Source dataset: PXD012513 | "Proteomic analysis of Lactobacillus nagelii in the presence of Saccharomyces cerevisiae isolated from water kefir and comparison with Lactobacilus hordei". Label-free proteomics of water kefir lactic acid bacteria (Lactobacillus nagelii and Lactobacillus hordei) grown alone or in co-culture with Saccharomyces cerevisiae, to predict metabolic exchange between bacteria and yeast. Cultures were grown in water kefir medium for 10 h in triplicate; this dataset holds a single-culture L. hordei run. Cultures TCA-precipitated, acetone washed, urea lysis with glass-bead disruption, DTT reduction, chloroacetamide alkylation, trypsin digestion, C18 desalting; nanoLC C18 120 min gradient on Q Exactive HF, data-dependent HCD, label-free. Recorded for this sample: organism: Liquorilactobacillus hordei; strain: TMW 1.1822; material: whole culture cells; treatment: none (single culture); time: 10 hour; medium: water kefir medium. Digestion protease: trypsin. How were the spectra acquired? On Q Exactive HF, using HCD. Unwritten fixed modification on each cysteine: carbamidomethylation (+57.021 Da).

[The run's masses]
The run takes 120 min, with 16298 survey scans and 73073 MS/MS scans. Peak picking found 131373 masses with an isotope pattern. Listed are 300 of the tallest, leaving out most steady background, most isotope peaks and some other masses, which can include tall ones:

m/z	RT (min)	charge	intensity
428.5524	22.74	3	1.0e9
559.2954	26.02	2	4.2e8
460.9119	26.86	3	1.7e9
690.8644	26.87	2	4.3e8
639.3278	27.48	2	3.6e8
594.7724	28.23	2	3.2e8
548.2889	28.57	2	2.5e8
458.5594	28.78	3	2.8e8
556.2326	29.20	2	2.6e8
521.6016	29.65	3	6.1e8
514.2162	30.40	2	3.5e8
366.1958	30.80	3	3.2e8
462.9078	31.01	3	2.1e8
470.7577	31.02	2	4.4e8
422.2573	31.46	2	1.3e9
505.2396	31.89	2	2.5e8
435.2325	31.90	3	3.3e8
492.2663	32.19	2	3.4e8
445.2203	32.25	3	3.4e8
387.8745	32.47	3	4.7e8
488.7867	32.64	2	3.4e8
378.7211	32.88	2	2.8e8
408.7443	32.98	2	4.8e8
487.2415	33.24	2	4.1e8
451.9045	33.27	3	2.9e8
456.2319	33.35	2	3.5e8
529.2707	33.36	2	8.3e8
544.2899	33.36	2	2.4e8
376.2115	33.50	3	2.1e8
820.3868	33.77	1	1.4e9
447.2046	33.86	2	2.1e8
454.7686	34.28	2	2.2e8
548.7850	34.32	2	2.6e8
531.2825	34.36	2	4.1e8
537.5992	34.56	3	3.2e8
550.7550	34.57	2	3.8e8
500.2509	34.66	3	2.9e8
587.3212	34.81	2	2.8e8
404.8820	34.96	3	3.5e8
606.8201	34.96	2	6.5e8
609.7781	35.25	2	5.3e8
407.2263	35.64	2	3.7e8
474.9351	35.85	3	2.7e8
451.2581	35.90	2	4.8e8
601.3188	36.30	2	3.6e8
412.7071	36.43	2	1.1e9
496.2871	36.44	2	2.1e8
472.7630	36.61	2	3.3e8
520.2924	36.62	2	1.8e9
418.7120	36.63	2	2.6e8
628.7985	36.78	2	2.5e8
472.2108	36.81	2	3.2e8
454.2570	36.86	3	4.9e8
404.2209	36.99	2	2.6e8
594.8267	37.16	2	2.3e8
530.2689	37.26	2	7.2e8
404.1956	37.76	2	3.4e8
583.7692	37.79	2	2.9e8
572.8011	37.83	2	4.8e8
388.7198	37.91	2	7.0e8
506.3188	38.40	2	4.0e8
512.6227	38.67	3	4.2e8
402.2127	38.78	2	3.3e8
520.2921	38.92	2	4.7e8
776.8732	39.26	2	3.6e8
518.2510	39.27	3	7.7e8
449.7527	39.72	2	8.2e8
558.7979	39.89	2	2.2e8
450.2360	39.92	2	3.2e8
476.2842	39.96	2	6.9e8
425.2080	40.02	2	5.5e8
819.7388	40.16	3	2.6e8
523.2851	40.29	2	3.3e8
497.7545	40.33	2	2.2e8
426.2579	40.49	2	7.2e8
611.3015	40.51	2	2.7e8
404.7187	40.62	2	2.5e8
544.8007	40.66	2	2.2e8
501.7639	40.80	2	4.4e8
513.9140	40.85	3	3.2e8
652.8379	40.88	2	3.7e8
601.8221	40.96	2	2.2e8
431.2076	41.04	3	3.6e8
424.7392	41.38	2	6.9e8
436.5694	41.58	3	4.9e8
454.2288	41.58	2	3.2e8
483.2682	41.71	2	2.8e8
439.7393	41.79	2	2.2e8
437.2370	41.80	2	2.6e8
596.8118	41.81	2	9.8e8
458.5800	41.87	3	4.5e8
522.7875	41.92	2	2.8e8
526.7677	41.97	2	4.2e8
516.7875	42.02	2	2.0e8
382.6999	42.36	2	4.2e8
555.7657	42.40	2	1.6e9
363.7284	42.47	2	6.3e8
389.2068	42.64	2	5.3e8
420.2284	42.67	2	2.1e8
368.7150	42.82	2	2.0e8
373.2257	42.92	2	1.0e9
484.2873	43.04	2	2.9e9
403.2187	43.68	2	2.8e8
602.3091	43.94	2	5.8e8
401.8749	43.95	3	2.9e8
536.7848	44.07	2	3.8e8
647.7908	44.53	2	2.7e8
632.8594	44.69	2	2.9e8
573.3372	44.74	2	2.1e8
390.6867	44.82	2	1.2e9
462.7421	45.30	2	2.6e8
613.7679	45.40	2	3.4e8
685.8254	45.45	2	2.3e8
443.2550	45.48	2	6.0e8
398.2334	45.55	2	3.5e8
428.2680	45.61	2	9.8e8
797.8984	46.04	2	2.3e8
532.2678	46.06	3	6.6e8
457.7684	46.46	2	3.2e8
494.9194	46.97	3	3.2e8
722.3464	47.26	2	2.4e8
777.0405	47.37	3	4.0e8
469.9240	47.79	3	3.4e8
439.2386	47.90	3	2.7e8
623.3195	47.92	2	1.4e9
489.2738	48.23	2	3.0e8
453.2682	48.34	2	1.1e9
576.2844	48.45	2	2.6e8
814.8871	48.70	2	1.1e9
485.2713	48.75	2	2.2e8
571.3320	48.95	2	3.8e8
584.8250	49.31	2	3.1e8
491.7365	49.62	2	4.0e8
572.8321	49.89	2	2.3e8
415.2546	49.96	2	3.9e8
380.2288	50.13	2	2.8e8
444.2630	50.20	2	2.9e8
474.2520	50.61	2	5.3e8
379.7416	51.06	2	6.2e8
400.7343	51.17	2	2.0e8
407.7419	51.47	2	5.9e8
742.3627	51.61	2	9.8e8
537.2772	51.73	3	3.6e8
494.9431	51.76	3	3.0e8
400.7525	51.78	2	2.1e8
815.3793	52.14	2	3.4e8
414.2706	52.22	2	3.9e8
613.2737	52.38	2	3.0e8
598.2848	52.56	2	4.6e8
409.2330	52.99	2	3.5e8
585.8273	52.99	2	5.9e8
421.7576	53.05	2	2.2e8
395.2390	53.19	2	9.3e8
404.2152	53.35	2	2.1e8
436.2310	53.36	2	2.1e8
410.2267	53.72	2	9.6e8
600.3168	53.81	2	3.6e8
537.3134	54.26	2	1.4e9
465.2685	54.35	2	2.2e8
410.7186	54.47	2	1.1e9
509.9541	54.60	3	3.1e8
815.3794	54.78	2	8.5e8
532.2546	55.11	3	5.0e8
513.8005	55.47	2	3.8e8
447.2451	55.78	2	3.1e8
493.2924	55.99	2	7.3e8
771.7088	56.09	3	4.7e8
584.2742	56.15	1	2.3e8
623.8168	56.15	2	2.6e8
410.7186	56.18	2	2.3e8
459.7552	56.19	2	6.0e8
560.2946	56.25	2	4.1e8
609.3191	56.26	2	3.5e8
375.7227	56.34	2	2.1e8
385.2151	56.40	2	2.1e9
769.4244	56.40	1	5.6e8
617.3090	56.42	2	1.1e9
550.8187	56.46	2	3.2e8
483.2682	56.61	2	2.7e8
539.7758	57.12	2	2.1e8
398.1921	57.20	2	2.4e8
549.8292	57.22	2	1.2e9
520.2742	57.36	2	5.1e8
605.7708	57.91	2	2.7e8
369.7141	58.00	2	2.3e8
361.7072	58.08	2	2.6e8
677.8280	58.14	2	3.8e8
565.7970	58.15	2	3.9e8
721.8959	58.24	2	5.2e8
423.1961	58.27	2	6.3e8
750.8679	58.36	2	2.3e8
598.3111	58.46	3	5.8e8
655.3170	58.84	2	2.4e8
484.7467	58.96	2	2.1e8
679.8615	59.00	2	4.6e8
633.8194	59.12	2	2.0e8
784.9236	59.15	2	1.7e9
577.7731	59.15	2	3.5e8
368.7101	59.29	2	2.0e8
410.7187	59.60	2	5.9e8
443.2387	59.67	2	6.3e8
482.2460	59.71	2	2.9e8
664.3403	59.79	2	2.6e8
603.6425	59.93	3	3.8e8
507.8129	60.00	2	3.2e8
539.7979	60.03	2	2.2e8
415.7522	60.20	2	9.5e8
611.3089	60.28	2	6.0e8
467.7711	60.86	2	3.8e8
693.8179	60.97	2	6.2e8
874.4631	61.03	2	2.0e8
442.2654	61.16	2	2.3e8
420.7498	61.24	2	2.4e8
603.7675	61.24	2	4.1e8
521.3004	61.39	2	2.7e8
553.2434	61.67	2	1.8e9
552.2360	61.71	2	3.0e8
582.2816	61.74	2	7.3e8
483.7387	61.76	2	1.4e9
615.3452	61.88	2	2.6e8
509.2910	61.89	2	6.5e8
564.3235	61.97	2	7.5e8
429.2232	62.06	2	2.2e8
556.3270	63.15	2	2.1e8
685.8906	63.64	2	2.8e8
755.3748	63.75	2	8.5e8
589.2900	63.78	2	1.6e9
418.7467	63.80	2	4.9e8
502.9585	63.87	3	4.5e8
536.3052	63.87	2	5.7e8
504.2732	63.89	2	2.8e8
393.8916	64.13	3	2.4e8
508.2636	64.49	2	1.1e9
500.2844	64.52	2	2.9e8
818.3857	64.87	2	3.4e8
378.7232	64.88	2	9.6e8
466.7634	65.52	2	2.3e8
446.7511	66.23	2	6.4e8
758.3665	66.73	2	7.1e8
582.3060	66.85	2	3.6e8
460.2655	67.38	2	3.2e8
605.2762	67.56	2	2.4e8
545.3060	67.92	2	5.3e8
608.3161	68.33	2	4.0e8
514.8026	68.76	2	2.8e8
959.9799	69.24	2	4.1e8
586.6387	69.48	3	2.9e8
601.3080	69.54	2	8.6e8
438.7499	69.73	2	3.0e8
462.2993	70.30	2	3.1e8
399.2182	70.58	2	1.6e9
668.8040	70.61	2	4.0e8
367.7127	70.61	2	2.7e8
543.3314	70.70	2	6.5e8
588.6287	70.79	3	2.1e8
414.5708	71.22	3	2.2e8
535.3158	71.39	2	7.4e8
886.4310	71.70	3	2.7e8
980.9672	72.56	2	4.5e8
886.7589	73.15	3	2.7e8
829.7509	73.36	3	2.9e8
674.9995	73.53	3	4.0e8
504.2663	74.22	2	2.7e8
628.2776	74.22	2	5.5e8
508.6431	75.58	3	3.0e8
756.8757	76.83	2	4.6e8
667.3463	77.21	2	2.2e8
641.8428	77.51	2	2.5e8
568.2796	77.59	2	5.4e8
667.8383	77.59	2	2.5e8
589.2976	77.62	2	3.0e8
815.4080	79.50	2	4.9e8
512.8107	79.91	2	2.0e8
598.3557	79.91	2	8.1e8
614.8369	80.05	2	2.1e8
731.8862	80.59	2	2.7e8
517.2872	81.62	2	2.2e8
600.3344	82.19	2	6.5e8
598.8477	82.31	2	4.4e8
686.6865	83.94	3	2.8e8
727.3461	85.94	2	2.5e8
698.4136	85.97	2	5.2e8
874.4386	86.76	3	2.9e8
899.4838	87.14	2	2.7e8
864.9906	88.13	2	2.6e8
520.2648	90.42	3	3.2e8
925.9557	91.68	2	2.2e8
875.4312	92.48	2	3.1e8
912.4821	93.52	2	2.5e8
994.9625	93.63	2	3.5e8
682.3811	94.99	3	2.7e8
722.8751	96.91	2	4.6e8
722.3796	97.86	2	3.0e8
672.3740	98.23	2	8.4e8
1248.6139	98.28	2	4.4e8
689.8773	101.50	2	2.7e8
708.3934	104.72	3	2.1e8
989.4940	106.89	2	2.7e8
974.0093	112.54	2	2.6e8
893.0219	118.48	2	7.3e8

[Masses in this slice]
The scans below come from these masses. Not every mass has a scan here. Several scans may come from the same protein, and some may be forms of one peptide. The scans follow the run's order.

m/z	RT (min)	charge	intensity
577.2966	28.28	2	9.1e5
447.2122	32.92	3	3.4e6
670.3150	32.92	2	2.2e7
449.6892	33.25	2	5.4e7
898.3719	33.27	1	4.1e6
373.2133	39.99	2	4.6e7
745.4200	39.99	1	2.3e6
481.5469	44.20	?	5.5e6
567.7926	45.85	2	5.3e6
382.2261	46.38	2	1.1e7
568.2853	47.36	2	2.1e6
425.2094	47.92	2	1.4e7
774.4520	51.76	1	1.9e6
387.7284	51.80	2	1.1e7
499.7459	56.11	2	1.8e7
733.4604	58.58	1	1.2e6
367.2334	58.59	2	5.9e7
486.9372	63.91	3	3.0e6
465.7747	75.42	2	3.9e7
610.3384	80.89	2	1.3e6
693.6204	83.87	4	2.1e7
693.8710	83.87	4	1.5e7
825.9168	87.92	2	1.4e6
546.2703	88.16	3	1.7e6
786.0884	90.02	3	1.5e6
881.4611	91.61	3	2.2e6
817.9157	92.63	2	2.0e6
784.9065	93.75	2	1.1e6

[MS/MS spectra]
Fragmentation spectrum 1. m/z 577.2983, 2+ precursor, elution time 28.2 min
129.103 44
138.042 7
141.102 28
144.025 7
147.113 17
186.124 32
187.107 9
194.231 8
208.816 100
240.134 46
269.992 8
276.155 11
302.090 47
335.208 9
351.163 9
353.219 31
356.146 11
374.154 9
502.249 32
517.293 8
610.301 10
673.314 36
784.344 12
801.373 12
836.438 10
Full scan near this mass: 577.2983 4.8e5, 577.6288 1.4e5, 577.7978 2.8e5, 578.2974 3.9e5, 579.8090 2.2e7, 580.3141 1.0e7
Fragment matches: 147.11 y1 | 276.16 y2 | 502.25 y4 | 673.31 y6 | 801.37 y7 | 240.13 b2 | 353.22 b3 | 129.10 y1-H2O | 784.34 y7-NH3 | 335.21 b3-H2O | 356.15 internal-PEE
First choice: [Gln->pyro-Glu]-QKIQGNPEEK
Reliability: very strong
From: 4-hydroxy-tetrahydrodipicolinate reductase (dapB, A0A3Q8CDB7, Liquorilactobacillus hordei)

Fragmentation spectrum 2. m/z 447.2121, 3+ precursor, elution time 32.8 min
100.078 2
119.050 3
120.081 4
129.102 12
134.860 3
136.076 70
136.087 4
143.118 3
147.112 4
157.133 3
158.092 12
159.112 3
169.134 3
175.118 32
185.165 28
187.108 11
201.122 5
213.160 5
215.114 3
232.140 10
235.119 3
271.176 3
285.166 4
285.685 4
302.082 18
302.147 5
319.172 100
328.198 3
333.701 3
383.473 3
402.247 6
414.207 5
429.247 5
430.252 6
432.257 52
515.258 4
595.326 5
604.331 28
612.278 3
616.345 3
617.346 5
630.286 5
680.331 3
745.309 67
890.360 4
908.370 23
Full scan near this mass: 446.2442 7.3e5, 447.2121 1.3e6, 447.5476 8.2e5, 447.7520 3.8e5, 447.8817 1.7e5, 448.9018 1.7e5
Fragment matches: 175.12 y1 | 232.14 y2 | 319.17 y3 | 432.26 y4 | 595.33 y5 | 285.17 b2 | 414.21 b3 | 515.26 b4 | 630.29 b5 | 745.31 b6 | 908.37 b7 | 158.09 y1-NH3 | 215.11 y2-NH3 | 302.15 y3-NH3 | 612.28 b5-H2O | 890.36 b7-H2O | 201.12 internal-IS | 136.08 imm Y
First choice: RQETDDYISGR
Reliability: very strong
From: Phosphate ABC transporter ATP-binding protein (BSQ49_08560, A0A3S6QQD5, Liquorilactobacillus hordei)

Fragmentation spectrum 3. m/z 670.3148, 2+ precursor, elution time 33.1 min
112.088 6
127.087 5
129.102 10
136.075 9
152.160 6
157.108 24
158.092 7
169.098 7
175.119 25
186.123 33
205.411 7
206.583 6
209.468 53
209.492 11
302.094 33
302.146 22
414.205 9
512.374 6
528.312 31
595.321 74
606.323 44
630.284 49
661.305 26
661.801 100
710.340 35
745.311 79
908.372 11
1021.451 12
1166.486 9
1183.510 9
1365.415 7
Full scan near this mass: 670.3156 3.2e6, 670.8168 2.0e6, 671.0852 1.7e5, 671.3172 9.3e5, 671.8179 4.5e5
The same neutral mass as scan 2, at another charge and at about the same time. The peaks in common include scan 2's b3, b5, b6, b7, y1 and y5.
Fragment matches: 175.12 y1 | 595.32 y5 | 710.34 y6 | 1183.51 y10 | 414.21 b3 | 630.28 b5 | 745.31 b6 | 908.37 b7 | 1021.45 b8 | 157.11 y1-H2O | 158.09 y1-NH3 | 302.15 y3-NH3 | 1166.49 y10-NH3 | 661.31 precursor-H2O++ | 661.80 precursor-NH3++ | 112.09 imm R-NH3 | 136.08 imm Y
First choice: RQETDDYISGR
Reliability: very strong
From: Phosphate ABC transporter ATP-binding protein (BSQ49_08560, A0A3S6QQD5, Liquorilactobacillus hordei)

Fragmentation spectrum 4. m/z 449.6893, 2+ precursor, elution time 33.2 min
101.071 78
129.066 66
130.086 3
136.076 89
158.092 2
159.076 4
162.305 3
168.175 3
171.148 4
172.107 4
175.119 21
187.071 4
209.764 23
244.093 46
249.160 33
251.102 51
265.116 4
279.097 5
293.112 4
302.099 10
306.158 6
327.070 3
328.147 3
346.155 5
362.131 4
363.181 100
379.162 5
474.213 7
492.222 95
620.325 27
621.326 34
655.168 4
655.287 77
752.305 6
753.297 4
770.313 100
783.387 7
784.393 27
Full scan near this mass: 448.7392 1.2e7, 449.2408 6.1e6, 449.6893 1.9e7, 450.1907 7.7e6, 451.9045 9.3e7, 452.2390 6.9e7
Fragment matches: 175.12 y1 | 306.16 y2 | 363.18 y3 | 492.22 y4 | 655.29 y5 | 328.15 y5++ | 770.31 y6 | 129.07 b2 | 244.09 b3 | 158.09 y1-NH3 | 346.16 y3-NH3 | 474.21 y4-H2O | 752.31 y6-H2O | 101.07 a2 | 159.08 internal-AD-CO | 187.07 internal-AD | 251.10 internal-DY-CO | 265.12 internal-YE-CO | 279.10 internal-DY | 293.11 internal-YE | 136.08 imm Y
First choice: GADYEGMR
Reliability: very strong
From: 4-hydroxy-tetrahydrodipicolinate reductase (dapB, A0A3Q8CDB7, Liquorilactobacillus hordei)

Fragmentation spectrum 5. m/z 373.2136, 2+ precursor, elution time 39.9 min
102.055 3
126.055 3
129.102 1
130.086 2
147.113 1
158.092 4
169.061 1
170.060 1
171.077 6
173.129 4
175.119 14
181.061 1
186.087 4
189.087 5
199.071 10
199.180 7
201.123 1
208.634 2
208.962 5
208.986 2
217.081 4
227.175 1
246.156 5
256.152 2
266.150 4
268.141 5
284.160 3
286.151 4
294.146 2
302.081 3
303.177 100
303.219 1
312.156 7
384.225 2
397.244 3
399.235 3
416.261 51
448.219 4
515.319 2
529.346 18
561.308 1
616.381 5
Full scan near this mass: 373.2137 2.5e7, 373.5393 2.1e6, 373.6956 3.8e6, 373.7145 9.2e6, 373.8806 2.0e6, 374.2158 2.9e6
Fragment matches: 175.12 y1 | 246.16 y2 | 303.18 y3 | 416.26 y4 | 208.63 y4++ | 529.35 y5 | 616.38 y6 | 217.08 b2 | 158.09 y1-NH3 | 286.15 y3-NH3 | 399.24 y4-NH3 | 199.07 b2-H2O | 312.16 b3-H2O | 102.06 a1 | 189.09 a2 | 173.13 internal-SL-CO | 199.18 internal-LI-CO | 201.12 internal-SL | 227.18 internal-LI
First choice: ESLIGAR
Reliability: very strong
From: 4-hydroxy-tetrahydrodipicolinate reductase (dapB, A0A3Q8CDB7, Liquorilactobacillus hordei)

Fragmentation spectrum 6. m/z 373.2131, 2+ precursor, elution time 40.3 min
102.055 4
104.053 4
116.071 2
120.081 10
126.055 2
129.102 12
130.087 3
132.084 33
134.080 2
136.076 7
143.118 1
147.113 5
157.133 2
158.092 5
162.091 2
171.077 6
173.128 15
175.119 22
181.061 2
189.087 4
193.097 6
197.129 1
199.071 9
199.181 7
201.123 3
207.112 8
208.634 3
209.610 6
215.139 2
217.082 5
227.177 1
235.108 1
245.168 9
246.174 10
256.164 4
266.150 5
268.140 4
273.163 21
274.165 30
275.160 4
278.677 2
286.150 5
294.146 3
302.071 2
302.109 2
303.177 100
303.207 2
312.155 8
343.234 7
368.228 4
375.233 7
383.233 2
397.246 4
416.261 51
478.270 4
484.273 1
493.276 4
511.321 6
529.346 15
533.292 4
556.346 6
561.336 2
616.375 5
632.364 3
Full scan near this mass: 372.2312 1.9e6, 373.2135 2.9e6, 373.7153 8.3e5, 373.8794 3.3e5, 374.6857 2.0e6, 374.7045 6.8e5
The same precursor as scan 5 and at about the same time. Recurring here: that scan's b2, y1, y3, y4, y4++, y5 and y6.
Fragment matches: 175.12 y1 | 303.18 y3 | 416.26 y4 | 208.63 y4++ | 529.35 y5 | 616.38 y6 | 217.08 b2 | 158.09 y1-NH3 | 286.15 y3-NH3 | 199.07 b2-H2O | 312.16 b3-H2O | 102.06 a1 | 189.09 a2 | 173.13 internal-SL-CO | 199.18 internal-LI-CO | 201.12 internal-SL | 227.18 internal-LI
First choice: ESLIGAR
Reliability: very strong
From: 4-hydroxy-tetrahydrodipicolinate reductase (dapB, A0A3Q8CDB7, Liquorilactobacillus hordei)

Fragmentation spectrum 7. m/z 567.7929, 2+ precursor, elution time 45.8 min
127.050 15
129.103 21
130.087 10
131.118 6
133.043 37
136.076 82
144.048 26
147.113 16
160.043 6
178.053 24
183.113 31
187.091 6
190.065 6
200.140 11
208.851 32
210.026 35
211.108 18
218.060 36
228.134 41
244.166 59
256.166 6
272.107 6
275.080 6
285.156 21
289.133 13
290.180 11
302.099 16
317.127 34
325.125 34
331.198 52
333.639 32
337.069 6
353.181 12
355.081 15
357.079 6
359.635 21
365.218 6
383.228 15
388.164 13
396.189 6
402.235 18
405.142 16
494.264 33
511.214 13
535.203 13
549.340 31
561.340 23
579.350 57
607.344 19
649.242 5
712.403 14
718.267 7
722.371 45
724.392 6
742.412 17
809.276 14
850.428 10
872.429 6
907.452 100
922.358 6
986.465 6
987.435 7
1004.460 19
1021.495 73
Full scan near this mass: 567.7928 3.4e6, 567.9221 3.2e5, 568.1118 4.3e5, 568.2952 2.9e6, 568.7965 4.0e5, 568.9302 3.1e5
Fragment matches: 147.11 y1 | 244.17 y2 | 331.20 y3 | 494.26 y4 | 607.34 y5 | 722.37 y6 | 850.43 y7 | 907.45 y8 | 1021.50 y9 | 228.13 b2 | 285.16 b3 | 129.10 y1-H2O | 130.09 y1-NH3 | 1004.46 y9-NH3 | 211.11 b2-NH3 | 396.19 b4-NH3 | 511.21 b5-NH3 | 200.14 a2 | 136.08 imm Y
First choice: INGQDIYSPK
Reliability: very strong
From: Phosphate ABC transporter ATP-binding protein (BSQ49_08560, A0A3S6QQD5, Liquorilactobacillus hordei)

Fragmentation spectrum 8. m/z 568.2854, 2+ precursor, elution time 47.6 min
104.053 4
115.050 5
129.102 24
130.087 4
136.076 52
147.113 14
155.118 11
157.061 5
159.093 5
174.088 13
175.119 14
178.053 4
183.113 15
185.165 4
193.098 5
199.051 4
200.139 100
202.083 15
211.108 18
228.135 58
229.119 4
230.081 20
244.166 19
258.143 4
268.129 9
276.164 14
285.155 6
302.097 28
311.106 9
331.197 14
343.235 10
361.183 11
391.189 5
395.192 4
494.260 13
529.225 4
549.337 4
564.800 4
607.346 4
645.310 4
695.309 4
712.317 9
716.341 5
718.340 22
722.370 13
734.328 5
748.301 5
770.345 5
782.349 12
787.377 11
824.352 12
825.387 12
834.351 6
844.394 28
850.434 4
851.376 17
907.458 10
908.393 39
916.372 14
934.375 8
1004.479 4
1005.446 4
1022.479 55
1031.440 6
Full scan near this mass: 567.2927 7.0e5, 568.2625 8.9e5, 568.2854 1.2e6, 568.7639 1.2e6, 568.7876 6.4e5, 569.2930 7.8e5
Compared with scan 7, the neutral mass is about 0.98 Da heavier. The peaks in common include scan 7's y1, y2, y3, y4, y5, y6, y7 and y8. Shifted by that mass: that scan's b2 to 229.12, y9 to 1022.48.
Fragment matches: 147.11 y1 | 244.17 y2 | 331.20 y3 | 494.26 y4 | 607.35 y5 | 722.37 y6 | 850.43 y7 | 907.46 y8 | 1022.48 y9 | 229.12 b2 | 529.23 b5 | 129.10 y1-H2O | 130.09 y1-NH3 | 1005.45 y9-NH3 | 211.11 b2-H2O | 268.13 b3-H2O | 258.14 a3 | 136.08 imm Y
First choice: IN[Deamidated]GQDIYSPK
Reliability: very strong
From: Phosphate ABC transporter ATP-binding protein (BSQ49_08560, A0A3S6QQD5, Liquorilactobacillus hordei)

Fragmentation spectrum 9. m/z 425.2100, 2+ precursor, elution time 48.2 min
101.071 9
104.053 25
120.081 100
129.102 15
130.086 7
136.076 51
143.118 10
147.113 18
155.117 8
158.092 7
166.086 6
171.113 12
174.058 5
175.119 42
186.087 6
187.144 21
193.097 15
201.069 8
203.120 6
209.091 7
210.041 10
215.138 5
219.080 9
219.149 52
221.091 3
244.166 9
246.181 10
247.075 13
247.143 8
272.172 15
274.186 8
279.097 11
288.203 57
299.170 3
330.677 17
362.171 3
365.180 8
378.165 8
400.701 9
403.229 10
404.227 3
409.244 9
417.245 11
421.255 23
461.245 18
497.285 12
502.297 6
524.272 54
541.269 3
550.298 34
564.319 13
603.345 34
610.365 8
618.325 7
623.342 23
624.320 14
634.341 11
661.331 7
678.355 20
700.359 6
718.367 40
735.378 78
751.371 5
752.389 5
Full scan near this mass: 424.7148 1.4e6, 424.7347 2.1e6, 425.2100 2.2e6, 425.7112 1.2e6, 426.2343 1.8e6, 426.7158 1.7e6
Fragment matches: 175.12 y1 | 288.20 y2 | 403.23 y3 | 502.30 y4 | 603.35 y5 | 718.37 y6 | 247.08 b2 | 158.09 y1-NH3 | 700.36 y6-H2O | 219.08 a2 | 104.05 imm M
First choice: MDTVDLR
Reliability: very strong
From: Phosphate ABC transporter ATP-binding protein (BSQ49_08560, A0A3S6QQD5, Liquorilactobacillus hordei)
Probably co-isolated: LGQEFVR [z=2] - 171.11 b2 | 274.19 y2 | 299.17 b3 | 421.26 y3 | 550.30 y4 | 678.36 y5 | 735.38 y6

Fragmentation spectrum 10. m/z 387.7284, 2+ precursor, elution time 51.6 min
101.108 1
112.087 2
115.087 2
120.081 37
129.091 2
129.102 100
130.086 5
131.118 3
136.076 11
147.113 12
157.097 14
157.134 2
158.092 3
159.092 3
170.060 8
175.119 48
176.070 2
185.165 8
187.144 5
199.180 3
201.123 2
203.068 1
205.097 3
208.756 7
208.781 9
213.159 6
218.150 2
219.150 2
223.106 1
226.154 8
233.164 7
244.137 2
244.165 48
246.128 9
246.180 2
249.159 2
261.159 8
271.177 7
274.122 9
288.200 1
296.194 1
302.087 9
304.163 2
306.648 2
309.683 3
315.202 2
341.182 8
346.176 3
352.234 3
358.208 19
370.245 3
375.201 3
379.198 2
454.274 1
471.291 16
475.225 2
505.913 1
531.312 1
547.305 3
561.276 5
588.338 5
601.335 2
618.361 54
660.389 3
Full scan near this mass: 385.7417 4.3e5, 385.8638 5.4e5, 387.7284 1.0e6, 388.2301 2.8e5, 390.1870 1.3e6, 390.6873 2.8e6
Fragment matches: 147.11 y1 | 244.17 y2 | 358.21 y3 | 471.29 y4 | 618.36 y5 | 309.68 y5++ | 157.10 b2 | 304.16 b3 | 130.09 y1-NH3 | 226.15 y2-H2O | 341.18 y3-NH3 | 601.34 y5-NH3 | 129.10 a2 | 233.16 internal-FL-CO | 261.16 internal-FL | 375.20 internal-FLN | 101.11 imm K | 120.08 imm F
First choice: GVFLNPK
Reliability: very strong
From: Phosphate ABC transporter ATP-binding protein (BSQ49_08560, A0A3S6QQD5, Liquorilactobacillus hordei)

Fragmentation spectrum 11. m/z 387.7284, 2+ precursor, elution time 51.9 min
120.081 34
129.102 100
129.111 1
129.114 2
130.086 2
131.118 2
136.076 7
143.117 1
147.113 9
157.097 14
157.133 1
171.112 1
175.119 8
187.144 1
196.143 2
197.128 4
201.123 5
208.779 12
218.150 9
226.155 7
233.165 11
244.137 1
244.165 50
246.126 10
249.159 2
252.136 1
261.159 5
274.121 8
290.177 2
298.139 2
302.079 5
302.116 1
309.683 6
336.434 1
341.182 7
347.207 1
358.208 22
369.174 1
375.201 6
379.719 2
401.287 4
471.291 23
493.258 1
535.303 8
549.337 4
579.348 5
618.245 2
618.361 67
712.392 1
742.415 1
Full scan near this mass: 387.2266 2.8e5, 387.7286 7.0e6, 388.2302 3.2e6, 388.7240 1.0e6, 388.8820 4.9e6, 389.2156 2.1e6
Same precursor as scan 10 and at about the same time. Shared peaks include scan 10's b2, y1, y2, y3, y4, y5 and y5++.
Fragment matches: 147.11 y1 | 244.17 y2 | 358.21 y3 | 471.29 y4 | 618.36 y5 | 309.68 y5++ | 157.10 b2 | 130.09 y1-NH3 | 226.16 y2-H2O | 341.18 y3-NH3 | 129.10 a2 | 233.17 internal-FL-CO | 261.16 internal-FL | 375.20 internal-FLN | 120.08 imm F
First choice: GVFLNPK
Reliability: very strong
From: Phosphate ABC transporter ATP-binding protein (BSQ49_08560, A0A3S6QQD5, Liquorilactobacillus hordei)

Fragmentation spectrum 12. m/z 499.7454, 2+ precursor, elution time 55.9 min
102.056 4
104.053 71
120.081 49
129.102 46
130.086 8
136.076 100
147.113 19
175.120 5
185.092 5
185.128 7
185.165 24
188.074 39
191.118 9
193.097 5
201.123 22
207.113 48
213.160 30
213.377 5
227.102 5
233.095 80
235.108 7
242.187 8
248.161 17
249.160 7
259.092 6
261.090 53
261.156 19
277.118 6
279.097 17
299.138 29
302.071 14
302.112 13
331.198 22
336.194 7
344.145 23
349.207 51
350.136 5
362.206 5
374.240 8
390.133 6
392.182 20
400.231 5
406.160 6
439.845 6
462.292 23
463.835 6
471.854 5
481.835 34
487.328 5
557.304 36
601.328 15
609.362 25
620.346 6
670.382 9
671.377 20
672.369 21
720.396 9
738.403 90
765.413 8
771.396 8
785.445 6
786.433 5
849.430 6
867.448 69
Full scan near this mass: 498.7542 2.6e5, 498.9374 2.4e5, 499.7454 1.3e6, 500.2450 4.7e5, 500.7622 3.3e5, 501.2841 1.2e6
Fragment matches: 147.11 y1 | 248.16 y2 | 349.21 y3 | 462.29 y4 | 609.36 y5 | 738.40 y6 | 867.45 y7 | 261.09 b2 | 390.13 b3 | 129.10 y1-H2O | 130.09 y1-NH3 | 331.20 y3-H2O | 720.40 y6-H2O | 849.43 y7-H2O | 233.10 a2 | 259.09 internal-EE | 277.12 internal-EF | 362.21 internal-FIT | 406.16 internal-EEF | 102.06 imm E | 104.05 imm M | 120.08 imm F
First choice: MEEFITTK
Reliability: very strong
From: Phosphate ABC transporter ATP-binding protein (BSQ49_08560, A0A3S6QQD5, Liquorilactobacillus hordei)

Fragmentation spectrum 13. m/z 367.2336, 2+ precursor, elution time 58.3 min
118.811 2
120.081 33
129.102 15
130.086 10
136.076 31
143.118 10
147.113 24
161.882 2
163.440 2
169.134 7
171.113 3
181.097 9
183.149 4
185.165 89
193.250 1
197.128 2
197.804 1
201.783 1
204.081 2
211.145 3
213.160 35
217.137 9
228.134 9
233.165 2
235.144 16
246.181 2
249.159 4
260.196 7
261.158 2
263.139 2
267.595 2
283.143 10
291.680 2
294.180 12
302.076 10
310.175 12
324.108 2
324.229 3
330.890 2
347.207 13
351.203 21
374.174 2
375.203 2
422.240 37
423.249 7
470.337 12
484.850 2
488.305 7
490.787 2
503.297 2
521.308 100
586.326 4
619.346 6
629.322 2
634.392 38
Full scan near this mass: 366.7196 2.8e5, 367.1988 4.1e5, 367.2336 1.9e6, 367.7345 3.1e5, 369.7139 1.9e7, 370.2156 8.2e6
Fragment matches: 147.11 y1 | 294.18 y2 | 351.20 y3 | 422.24 y4 | 521.31 y5 | 261.16 y5++ | 634.39 y6 | 213.16 b2 | 129.10 y1-H2O | 130.09 y1-NH3 | 185.17 a2 | 143.12 internal-VA-CO | 171.11 internal-VA | 228.13 internal-VAG | 375.20 internal-VAGF | 120.08 imm F
First choice: VLVAGFK
Reliability: very strong
From: 4-hydroxy-tetrahydrodipicolinate reductase (dapB, A0A3Q8CDB7, Liquorilactobacillus hordei)

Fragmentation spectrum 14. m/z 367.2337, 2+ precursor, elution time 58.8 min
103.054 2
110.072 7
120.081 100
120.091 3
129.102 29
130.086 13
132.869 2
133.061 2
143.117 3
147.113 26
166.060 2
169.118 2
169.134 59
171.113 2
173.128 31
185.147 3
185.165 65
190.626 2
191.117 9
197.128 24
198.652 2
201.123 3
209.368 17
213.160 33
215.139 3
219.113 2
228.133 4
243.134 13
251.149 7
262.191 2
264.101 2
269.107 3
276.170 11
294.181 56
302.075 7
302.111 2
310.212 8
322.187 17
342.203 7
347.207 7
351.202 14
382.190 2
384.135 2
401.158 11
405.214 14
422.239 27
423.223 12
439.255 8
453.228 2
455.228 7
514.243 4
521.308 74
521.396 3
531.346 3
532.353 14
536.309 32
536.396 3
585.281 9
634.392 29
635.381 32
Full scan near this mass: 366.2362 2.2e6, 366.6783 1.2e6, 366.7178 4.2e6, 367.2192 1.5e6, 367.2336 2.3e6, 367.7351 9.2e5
The same precursor as scan 13. Recurring here: that scan's b2, y1, y2, y3, y4, y5 and y6.
Fragment matches: 147.11 y1 | 294.18 y2 | 351.20 y3 | 422.24 y4 | 521.31 y5 | 634.39 y6 | 213.16 b2 | 129.10 y1-H2O | 130.09 y1-NH3 | 276.17 y2-H2O | 405.21 y4-NH3 | 185.17 a2 | 143.12 internal-VA-CO | 171.11 internal-VA | 228.13 internal-VAG | 120.08 imm F
First choice: VLVAGFK
Reliability: very strong
From: 4-hydroxy-tetrahydrodipicolinate reductase (dapB, A0A3Q8CDB7, Liquorilactobacillus hordei)

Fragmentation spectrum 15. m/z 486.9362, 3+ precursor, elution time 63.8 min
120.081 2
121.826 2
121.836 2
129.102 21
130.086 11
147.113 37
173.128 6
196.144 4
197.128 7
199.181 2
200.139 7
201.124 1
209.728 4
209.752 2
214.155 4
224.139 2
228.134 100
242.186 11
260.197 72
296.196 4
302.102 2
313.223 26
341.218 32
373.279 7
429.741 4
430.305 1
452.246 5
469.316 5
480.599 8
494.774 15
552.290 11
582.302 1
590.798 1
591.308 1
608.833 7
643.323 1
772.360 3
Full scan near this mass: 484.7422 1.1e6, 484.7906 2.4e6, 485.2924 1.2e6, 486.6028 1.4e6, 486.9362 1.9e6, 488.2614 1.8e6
Fragment matches: 147.11 y1 | 260.20 y2 | 494.77 y8++ | 552.29 y9++ | 608.83 y10++ | 129.10 y1-H2O | 130.09 y1-NH3 | 242.19 y2-H2O | 224.14 b2-H2O | 452.25 b4-H2O | 590.80 b10-H2O++ | 214.16 a2 | 480.60 precursor-H2O+++ | 173.13 internal-SL-CO | 201.12 internal-SL
First choice: QLLDERVEQSLK as its M+1 isotope
Reliability: strong
From: Phosphate ABC transporter ATP-binding protein (BSQ49_08560, A0A3S6QQD5, Liquorilactobacillus hordei)

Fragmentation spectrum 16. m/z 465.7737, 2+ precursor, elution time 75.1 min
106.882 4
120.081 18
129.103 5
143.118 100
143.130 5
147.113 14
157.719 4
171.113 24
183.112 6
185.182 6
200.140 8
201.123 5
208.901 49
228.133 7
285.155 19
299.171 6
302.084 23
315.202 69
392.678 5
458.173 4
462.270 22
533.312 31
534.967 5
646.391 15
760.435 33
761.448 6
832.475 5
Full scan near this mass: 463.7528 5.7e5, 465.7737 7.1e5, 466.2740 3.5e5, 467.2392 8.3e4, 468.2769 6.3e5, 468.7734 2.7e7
Fragment matches: 147.11 y1 | 315.20 y3 | 462.27 y4 | 533.31 y5 | 646.39 y6 | 760.44 y7 | 171.11 b2 | 285.16 b3 | 129.10 y1-H2O | 200.14 y2-H2O | 201.12 y2-NH3 | 143.12 a2 | 228.13 internal-IN | 299.17 internal-NLA | 120.08 imm F
First choice: GINLAFPAK
Reliability: very strong
From: Phosphate ABC transporter ATP-binding protein (BSQ49_08560, A0A3S6QQD5, Liquorilactobacillus hordei)

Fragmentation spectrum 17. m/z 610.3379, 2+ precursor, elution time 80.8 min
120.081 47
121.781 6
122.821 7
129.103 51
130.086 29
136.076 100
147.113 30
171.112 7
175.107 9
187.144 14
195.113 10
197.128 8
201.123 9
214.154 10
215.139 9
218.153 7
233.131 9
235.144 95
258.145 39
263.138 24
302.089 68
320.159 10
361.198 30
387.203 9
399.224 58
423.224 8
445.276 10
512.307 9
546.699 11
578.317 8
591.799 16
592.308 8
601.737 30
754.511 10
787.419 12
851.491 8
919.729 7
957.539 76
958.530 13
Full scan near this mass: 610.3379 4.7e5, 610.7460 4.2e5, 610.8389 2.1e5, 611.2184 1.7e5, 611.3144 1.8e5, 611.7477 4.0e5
Fragment matches: 147.11 y1 | 218.15 y2 | 445.28 y5 | 787.42 y8 | 957.54 y10 | 263.14 b2 | 320.16 b3 | 129.10 y1-H2O | 130.09 y1-NH3 | 201.12 y2-NH3 | 258.15 y3-NH3 | 235.14 a2 | 171.11 internal-GL | 399.22 internal-IDGI | 136.08 imm Y
First choice: YVGLNIDGIGAK
Reliability: very strong
From: DUF218 domain-containing protein (BSQ49_02930, A0A3Q8CY68, Liquorilactobacillus hordei)

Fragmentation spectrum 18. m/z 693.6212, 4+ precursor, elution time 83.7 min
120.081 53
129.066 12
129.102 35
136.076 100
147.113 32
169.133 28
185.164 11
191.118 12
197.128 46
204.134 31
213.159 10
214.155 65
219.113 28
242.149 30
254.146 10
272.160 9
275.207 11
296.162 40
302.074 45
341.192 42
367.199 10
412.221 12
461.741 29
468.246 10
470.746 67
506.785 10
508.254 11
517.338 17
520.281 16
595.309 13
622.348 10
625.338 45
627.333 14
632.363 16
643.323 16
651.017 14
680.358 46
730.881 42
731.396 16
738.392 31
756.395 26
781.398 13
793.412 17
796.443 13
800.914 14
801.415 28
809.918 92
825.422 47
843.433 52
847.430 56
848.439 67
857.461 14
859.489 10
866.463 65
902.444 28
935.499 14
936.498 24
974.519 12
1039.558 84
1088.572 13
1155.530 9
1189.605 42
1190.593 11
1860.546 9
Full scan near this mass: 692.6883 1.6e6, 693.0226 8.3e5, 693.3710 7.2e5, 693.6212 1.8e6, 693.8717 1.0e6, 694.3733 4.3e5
Fragment matches: 147.11 y1 | 275.21 y2 | 517.34 y4 | 632.36 y5 | 859.49 y7 | 974.52 y8 | 1088.57 y9 | 1189.61 y10 | 595.31 y10++ | 680.36 y12++ | 730.88 y13++ | 781.40 y14++ | 809.92 y15++ | 866.46 y16++ | 219.11 b2 | 643.32 b6 | 756.40 b7 | 843.43 b8 | 470.75 b9++ | 1039.56 b10 | 520.28 b10++ | 129.10 y1-H2O | 800.91 y15-H2O++ | 801.42 y15-NH3++ | 857.46 y16-H2O++ | 738.39 b7-H2O | 825.42 b8-H2O | 461.74 b9-H2O++ | 191.12 a2 | 169.13 internal-PV-CO | 185.16 internal-VI-CO | 197.13 internal-PV | 213.16 internal-VI | 272.16 internal-ALS | 120.08 imm F
First choice: FALSHSISPVIGTTGLTNDQVDELKK as its M+1 isotope
Reliability: very strong
From: 4-hydroxy-tetrahydrodipicolinate reductase (dapB, A0A3Q8CDB7, Liquorilactobacillus hordei)

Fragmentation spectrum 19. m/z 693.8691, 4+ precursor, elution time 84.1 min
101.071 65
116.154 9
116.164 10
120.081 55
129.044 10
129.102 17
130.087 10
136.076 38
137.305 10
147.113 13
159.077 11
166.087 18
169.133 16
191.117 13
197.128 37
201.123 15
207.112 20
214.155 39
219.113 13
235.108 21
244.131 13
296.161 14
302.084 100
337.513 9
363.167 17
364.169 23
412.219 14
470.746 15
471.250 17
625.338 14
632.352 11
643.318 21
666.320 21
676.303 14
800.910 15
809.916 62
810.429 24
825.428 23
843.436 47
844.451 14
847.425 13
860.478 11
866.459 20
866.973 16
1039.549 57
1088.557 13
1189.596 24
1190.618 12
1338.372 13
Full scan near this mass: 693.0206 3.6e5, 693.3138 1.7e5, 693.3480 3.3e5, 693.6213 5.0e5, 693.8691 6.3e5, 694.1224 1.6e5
Fragment matches: 147.11 y1 | 1088.56 y9 | 1189.60 y10 | 809.92 y15++ | 866.46 y16++ | 219.11 b2 | 643.32 b6 | 843.44 b8 | 470.75 b9++ | 1039.55 b10 | 129.10 y1-H2O | 130.09 y1-NH3 | 800.91 y15-H2O++ | 825.43 b8-H2O | 191.12 a2 | 101.07 imm Q | 120.08 imm F | 471.25 b9++ isotope
First choice: FALSHSISPVIGTTGLTNDQVDELKK as its M+2 isotope
Reliability: strong
From: 4-hydroxy-tetrahydrodipicolinate reductase (dapB, A0A3Q8CDB7, Liquorilactobacillus hordei)

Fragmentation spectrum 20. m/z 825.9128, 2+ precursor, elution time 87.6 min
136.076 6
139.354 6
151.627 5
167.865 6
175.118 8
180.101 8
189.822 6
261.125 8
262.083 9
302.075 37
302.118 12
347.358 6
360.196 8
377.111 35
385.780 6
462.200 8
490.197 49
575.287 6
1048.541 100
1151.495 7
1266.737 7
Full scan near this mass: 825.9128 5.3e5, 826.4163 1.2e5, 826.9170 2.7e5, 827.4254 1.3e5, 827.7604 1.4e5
Fragment matches: 175.12 y1 | 1048.54 y10 | 262.08 b2 | 377.11 b3 | 490.20 b4 | 462.20 a4
First choice: M[Oxidation]NDLIPSVTMTGSIR
Reliability: strong
From: Phosphate ABC transporter ATP-binding protein (BSQ49_08560, A0A3S6QQD5, Liquorilactobacillus hordei)

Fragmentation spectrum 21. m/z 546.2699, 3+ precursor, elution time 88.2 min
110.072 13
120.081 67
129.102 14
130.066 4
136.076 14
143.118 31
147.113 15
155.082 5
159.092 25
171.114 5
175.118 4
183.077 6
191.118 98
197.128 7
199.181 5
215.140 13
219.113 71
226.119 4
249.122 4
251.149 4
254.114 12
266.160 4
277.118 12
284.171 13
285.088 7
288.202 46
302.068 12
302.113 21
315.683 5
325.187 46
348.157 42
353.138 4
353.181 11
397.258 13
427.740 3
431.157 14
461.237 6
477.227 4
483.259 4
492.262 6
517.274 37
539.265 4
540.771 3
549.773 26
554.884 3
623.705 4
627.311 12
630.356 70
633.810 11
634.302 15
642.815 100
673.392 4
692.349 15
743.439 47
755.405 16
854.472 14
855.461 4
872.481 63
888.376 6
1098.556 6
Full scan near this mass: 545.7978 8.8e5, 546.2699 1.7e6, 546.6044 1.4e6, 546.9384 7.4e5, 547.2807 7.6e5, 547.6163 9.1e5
Fragment matches: 147.11 y1 | 284.17 y2 | 397.26 y3 | 627.31 y5 | 755.41 y6 | 854.47 y7 | 427.74 y7++ | 492.26 y8++ | 549.77 y9++ | 642.82 y10++ | 692.35 y11++ | 183.08 b2 | 254.11 b3 | 353.18 b4 | 539.27 b5 | 129.10 y1-H2O | 266.16 y2-H2O | 483.26 y8-H2O++ | 540.77 y9-H2O++ | 633.81 y10-H2O++ | 634.30 y10-NH3++ | 155.08 a2 | 226.12 a3 | 325.19 a4 | 431.16 internal-WDE | 110.07 imm H | 159.09 imm W
First choice: [Gln->pyro-Glu]-QAAVWDEVKDDLHK
Reliability: very strong
From: Phosphate ABC transporter ATP-binding protein (BSQ49_08560, A0A3S6QQD5, Liquorilactobacillus hordei)

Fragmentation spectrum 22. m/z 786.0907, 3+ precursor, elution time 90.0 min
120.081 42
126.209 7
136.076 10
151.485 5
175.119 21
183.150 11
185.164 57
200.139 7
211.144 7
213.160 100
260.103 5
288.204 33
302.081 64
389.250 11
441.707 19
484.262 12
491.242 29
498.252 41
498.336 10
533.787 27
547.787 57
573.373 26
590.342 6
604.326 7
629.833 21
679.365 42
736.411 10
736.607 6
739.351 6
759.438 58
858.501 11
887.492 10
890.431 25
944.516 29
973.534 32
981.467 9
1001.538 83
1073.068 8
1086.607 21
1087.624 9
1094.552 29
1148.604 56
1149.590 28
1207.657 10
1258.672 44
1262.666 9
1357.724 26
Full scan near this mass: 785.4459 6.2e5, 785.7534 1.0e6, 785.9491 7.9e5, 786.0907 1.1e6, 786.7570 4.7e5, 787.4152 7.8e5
Fragment matches: 175.12 y1 | 288.20 y2 | 389.25 y3 | 573.37 y5 | 759.44 y7 | 887.49 y8 | 944.52 y9 | 1001.54 y10 | 1148.60 y11 | 1073.07 y20++ | 211.14 b2 | 498.25 b9++ | 1094.55 b10 | 547.79 b10++ | 1207.66 b11 | 604.33 b11++ | 736.41 y14-NH3++ | 183.15 a2 | 185.16 internal-VL-CO | 213.16 internal-VL | 120.08 imm F | 136.08 imm Y
First choice: LPGYVAHEQVLFGGQGEALTIR as its M+1 isotope
Reliability: very strong
From: 4-hydroxy-tetrahydrodipicolinate reductase (dapB, A0A3Q8CDB7, Liquorilactobacillus hordei)

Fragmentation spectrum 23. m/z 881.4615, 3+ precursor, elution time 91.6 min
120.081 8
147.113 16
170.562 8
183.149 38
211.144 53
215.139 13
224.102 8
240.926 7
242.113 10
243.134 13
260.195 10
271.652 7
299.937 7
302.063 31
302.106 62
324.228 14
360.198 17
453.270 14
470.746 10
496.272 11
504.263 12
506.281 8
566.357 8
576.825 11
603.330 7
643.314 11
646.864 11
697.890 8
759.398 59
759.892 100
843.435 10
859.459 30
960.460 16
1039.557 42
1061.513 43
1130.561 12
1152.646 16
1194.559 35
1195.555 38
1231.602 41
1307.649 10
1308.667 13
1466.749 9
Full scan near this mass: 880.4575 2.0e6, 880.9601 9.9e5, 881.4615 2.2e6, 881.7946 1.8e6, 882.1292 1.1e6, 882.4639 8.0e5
Fragment matches: 147.11 y1 | 260.20 y2 | 504.26 y4 | 603.33 y5 | 960.46 y8 | 1061.51 y9 | 1231.60 y11 | 643.31 b6 | 843.44 b8 | 470.75 b9++ | 1039.56 b10 | 1152.65 b11 | 576.83 b11++ | 646.86 b13-H2O++ | 120.08 imm F
First choice: FALSHSISPVIGTTGLTNDQVDELK
Reliability: very strong
From: 4-hydroxy-tetrahydrodipicolinate reductase (dapB, A0A3Q8CDB7, Liquorilactobacillus hordei)

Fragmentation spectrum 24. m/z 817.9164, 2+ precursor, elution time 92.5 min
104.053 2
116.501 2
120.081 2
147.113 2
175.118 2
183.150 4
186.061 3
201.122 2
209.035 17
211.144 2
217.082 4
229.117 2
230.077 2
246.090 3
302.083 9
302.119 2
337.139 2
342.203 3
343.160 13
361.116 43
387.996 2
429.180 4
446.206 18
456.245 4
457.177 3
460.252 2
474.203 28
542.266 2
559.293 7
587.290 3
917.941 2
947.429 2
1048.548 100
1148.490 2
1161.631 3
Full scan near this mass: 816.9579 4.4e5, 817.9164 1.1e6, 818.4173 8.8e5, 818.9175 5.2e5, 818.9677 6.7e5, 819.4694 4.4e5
Against scan 20, this peptide measures about 15.99 Da lighter. Shared peaks include scan 20's y1 and y10. Moved by the same mass: that scan's b2 to 246.09, b3 to 361.12, b4 to 474.20.
Fragment matches: 175.12 y1 | 1048.55 y10 | 1161.63 y11 | 246.09 b2 | 361.12 b3 | 474.20 b4 | 587.29 b5 | 457.18 b4-NH3 | 446.21 a4 | 559.29 a5 | 183.15 internal-IP-CO | 201.12 internal-VT | 211.14 internal-IP | 229.12 internal-DL | 230.08 internal-ND | 342.20 internal-DLI | 343.16 internal-NDL | 456.25 internal-NDLI | 104.05 imm M
First choice: MNDLIPSVTMTGSIR
Reliability: strong
From: Phosphate ABC transporter ATP-binding protein (BSQ49_08560, A0A3S6QQD5, Liquorilactobacillus hordei)

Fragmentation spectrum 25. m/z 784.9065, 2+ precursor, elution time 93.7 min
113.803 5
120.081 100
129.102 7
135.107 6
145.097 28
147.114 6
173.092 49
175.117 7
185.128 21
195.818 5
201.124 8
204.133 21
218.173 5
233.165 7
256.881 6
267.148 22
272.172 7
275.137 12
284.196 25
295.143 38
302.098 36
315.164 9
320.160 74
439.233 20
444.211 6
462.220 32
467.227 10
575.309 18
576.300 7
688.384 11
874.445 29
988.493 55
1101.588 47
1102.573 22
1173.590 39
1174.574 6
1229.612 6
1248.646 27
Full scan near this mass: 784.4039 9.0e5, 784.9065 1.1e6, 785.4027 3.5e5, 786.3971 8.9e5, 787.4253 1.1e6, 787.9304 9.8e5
Fragment matches: 147.11 y1 | 204.13 y2 | 462.22 y4 | 575.31 y5 | 688.38 y6 | 874.45 y8 | 988.49 y9 | 1101.59 y10 | 1248.65 y11 | 173.09 b2 | 320.16 b3 | 467.23 b4 | 129.10 y1-H2O | 315.16 y3-H2O | 444.21 y4-H2O | 145.10 a2 | 439.23 a4 | 267.15 internal-FF-CO | 295.14 internal-FF | 120.08 imm F
First choice: TAFFLNGELIEEGK as its M+1 isotope
Reliability: very strong
From: Phosphate ABC transporter ATP-binding protein (BSQ49_08560, A0A3S6QQD5, Liquorilactobacillus hordei)

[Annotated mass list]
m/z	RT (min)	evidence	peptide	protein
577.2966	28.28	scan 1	[Gln->pyro-Glu]-QKIQGNPEEK	dapB
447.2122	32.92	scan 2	RQETDDYISGR	Phosphate ABC transporter ATP-binding protein (A0A3S6QQD5)
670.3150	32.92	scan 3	RQETDDYISGR	Phosphate ABC transporter ATP-binding protein (A0A3S6QQD5)
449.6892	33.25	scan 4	GADYEGMR	dapB
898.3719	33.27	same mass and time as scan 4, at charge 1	GADYEGMR	dapB
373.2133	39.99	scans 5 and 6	ESLIGAR	dapB
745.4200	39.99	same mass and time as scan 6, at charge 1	ESLIGAR	dapB
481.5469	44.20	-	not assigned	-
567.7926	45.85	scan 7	INGQDIYSPK	Phosphate ABC transporter ATP-binding protein (A0A3S6QQD5)
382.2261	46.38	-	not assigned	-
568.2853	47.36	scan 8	IN[Deamidated]GQDIYSPK	Phosphate ABC transporter ATP-binding protein (A0A3S6QQD5)
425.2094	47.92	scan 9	MDTVDLR	Phosphate ABC transporter ATP-binding protein (A0A3S6QQD5)
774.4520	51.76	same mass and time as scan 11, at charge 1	GVFLNPK	Phosphate ABC transporter ATP-binding protein (A0A3S6QQD5)
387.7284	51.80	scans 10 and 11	GVFLNPK	Phosphate ABC transporter ATP-binding protein (A0A3S6QQD5)
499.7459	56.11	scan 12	MEEFITTK	Phosphate ABC transporter ATP-binding protein (A0A3S6QQD5)
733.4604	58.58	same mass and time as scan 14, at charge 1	VLVAGFK	dapB
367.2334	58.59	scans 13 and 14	VLVAGFK	dapB
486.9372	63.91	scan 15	QLLDERVEQSLK as its M+1 isotope	Phosphate ABC transporter ATP-binding protein (A0A3S6QQD5)
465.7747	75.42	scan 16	GINLAFPAK	Phosphate ABC transporter ATP-binding protein (A0A3S6QQD5)
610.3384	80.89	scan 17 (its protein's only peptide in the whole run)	YVGLNIDGIGAK	DUF218 domain-containing protein (A0A3Q8CY68) (rests on one peptide)
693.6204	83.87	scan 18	FALSHSISPVIGTTGLTNDQVDELKK as its M+1 isotope	dapB
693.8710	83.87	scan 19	FALSHSISPVIGTTGLTNDQVDELKK as its M+2 isotope	dapB
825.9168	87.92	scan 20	M[Oxidation]NDLIPSVTMTGSIR	Phosphate ABC transporter ATP-binding protein (A0A3S6QQD5)
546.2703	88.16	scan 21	[Gln->pyro-Glu]-QAAVWDEVKDDLHK	Phosphate ABC transporter ATP-binding protein (A0A3S6QQD5)
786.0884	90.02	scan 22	LPGYVAHEQVLFGGQGEALTIR as its M+1 isotope	dapB
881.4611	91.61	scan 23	FALSHSISPVIGTTGLTNDQVDELK	dapB
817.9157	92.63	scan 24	MNDLIPSVTMTGSIR	Phosphate ABC transporter ATP-binding protein (A0A3S6QQD5)
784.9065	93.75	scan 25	TAFFLNGELIEEGK as its M+1 isotope	Phosphate ABC transporter ATP-binding protein (A0A3S6QQD5)

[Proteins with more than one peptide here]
- Scans 1, 4, 5, 6, 13, 14, 18, 19, 22 and 23: 7 peptides of 4-hydroxy-tetrahydrodipicolinate reductase (dapB, A0A3Q8CDB7, Liquorilactobacillus hordei). These scans cover residues 4-10, 85-110, 177-201 and 207-228 of its 262 residues.
- Scans 2, 3, 7, 8, 9, 10, 11, 12, 15, 16, 20, 21, 24 and 25: 10 peptides of Phosphate ABC transporter ATP-binding protein (BSQ49_08560, A0A3S6QQD5, Liquorilactobacillus hordei). These scans cover residues 1-8, 22-30, 53-84, 118-143, 216-229 and 232-249 of its 251 residues.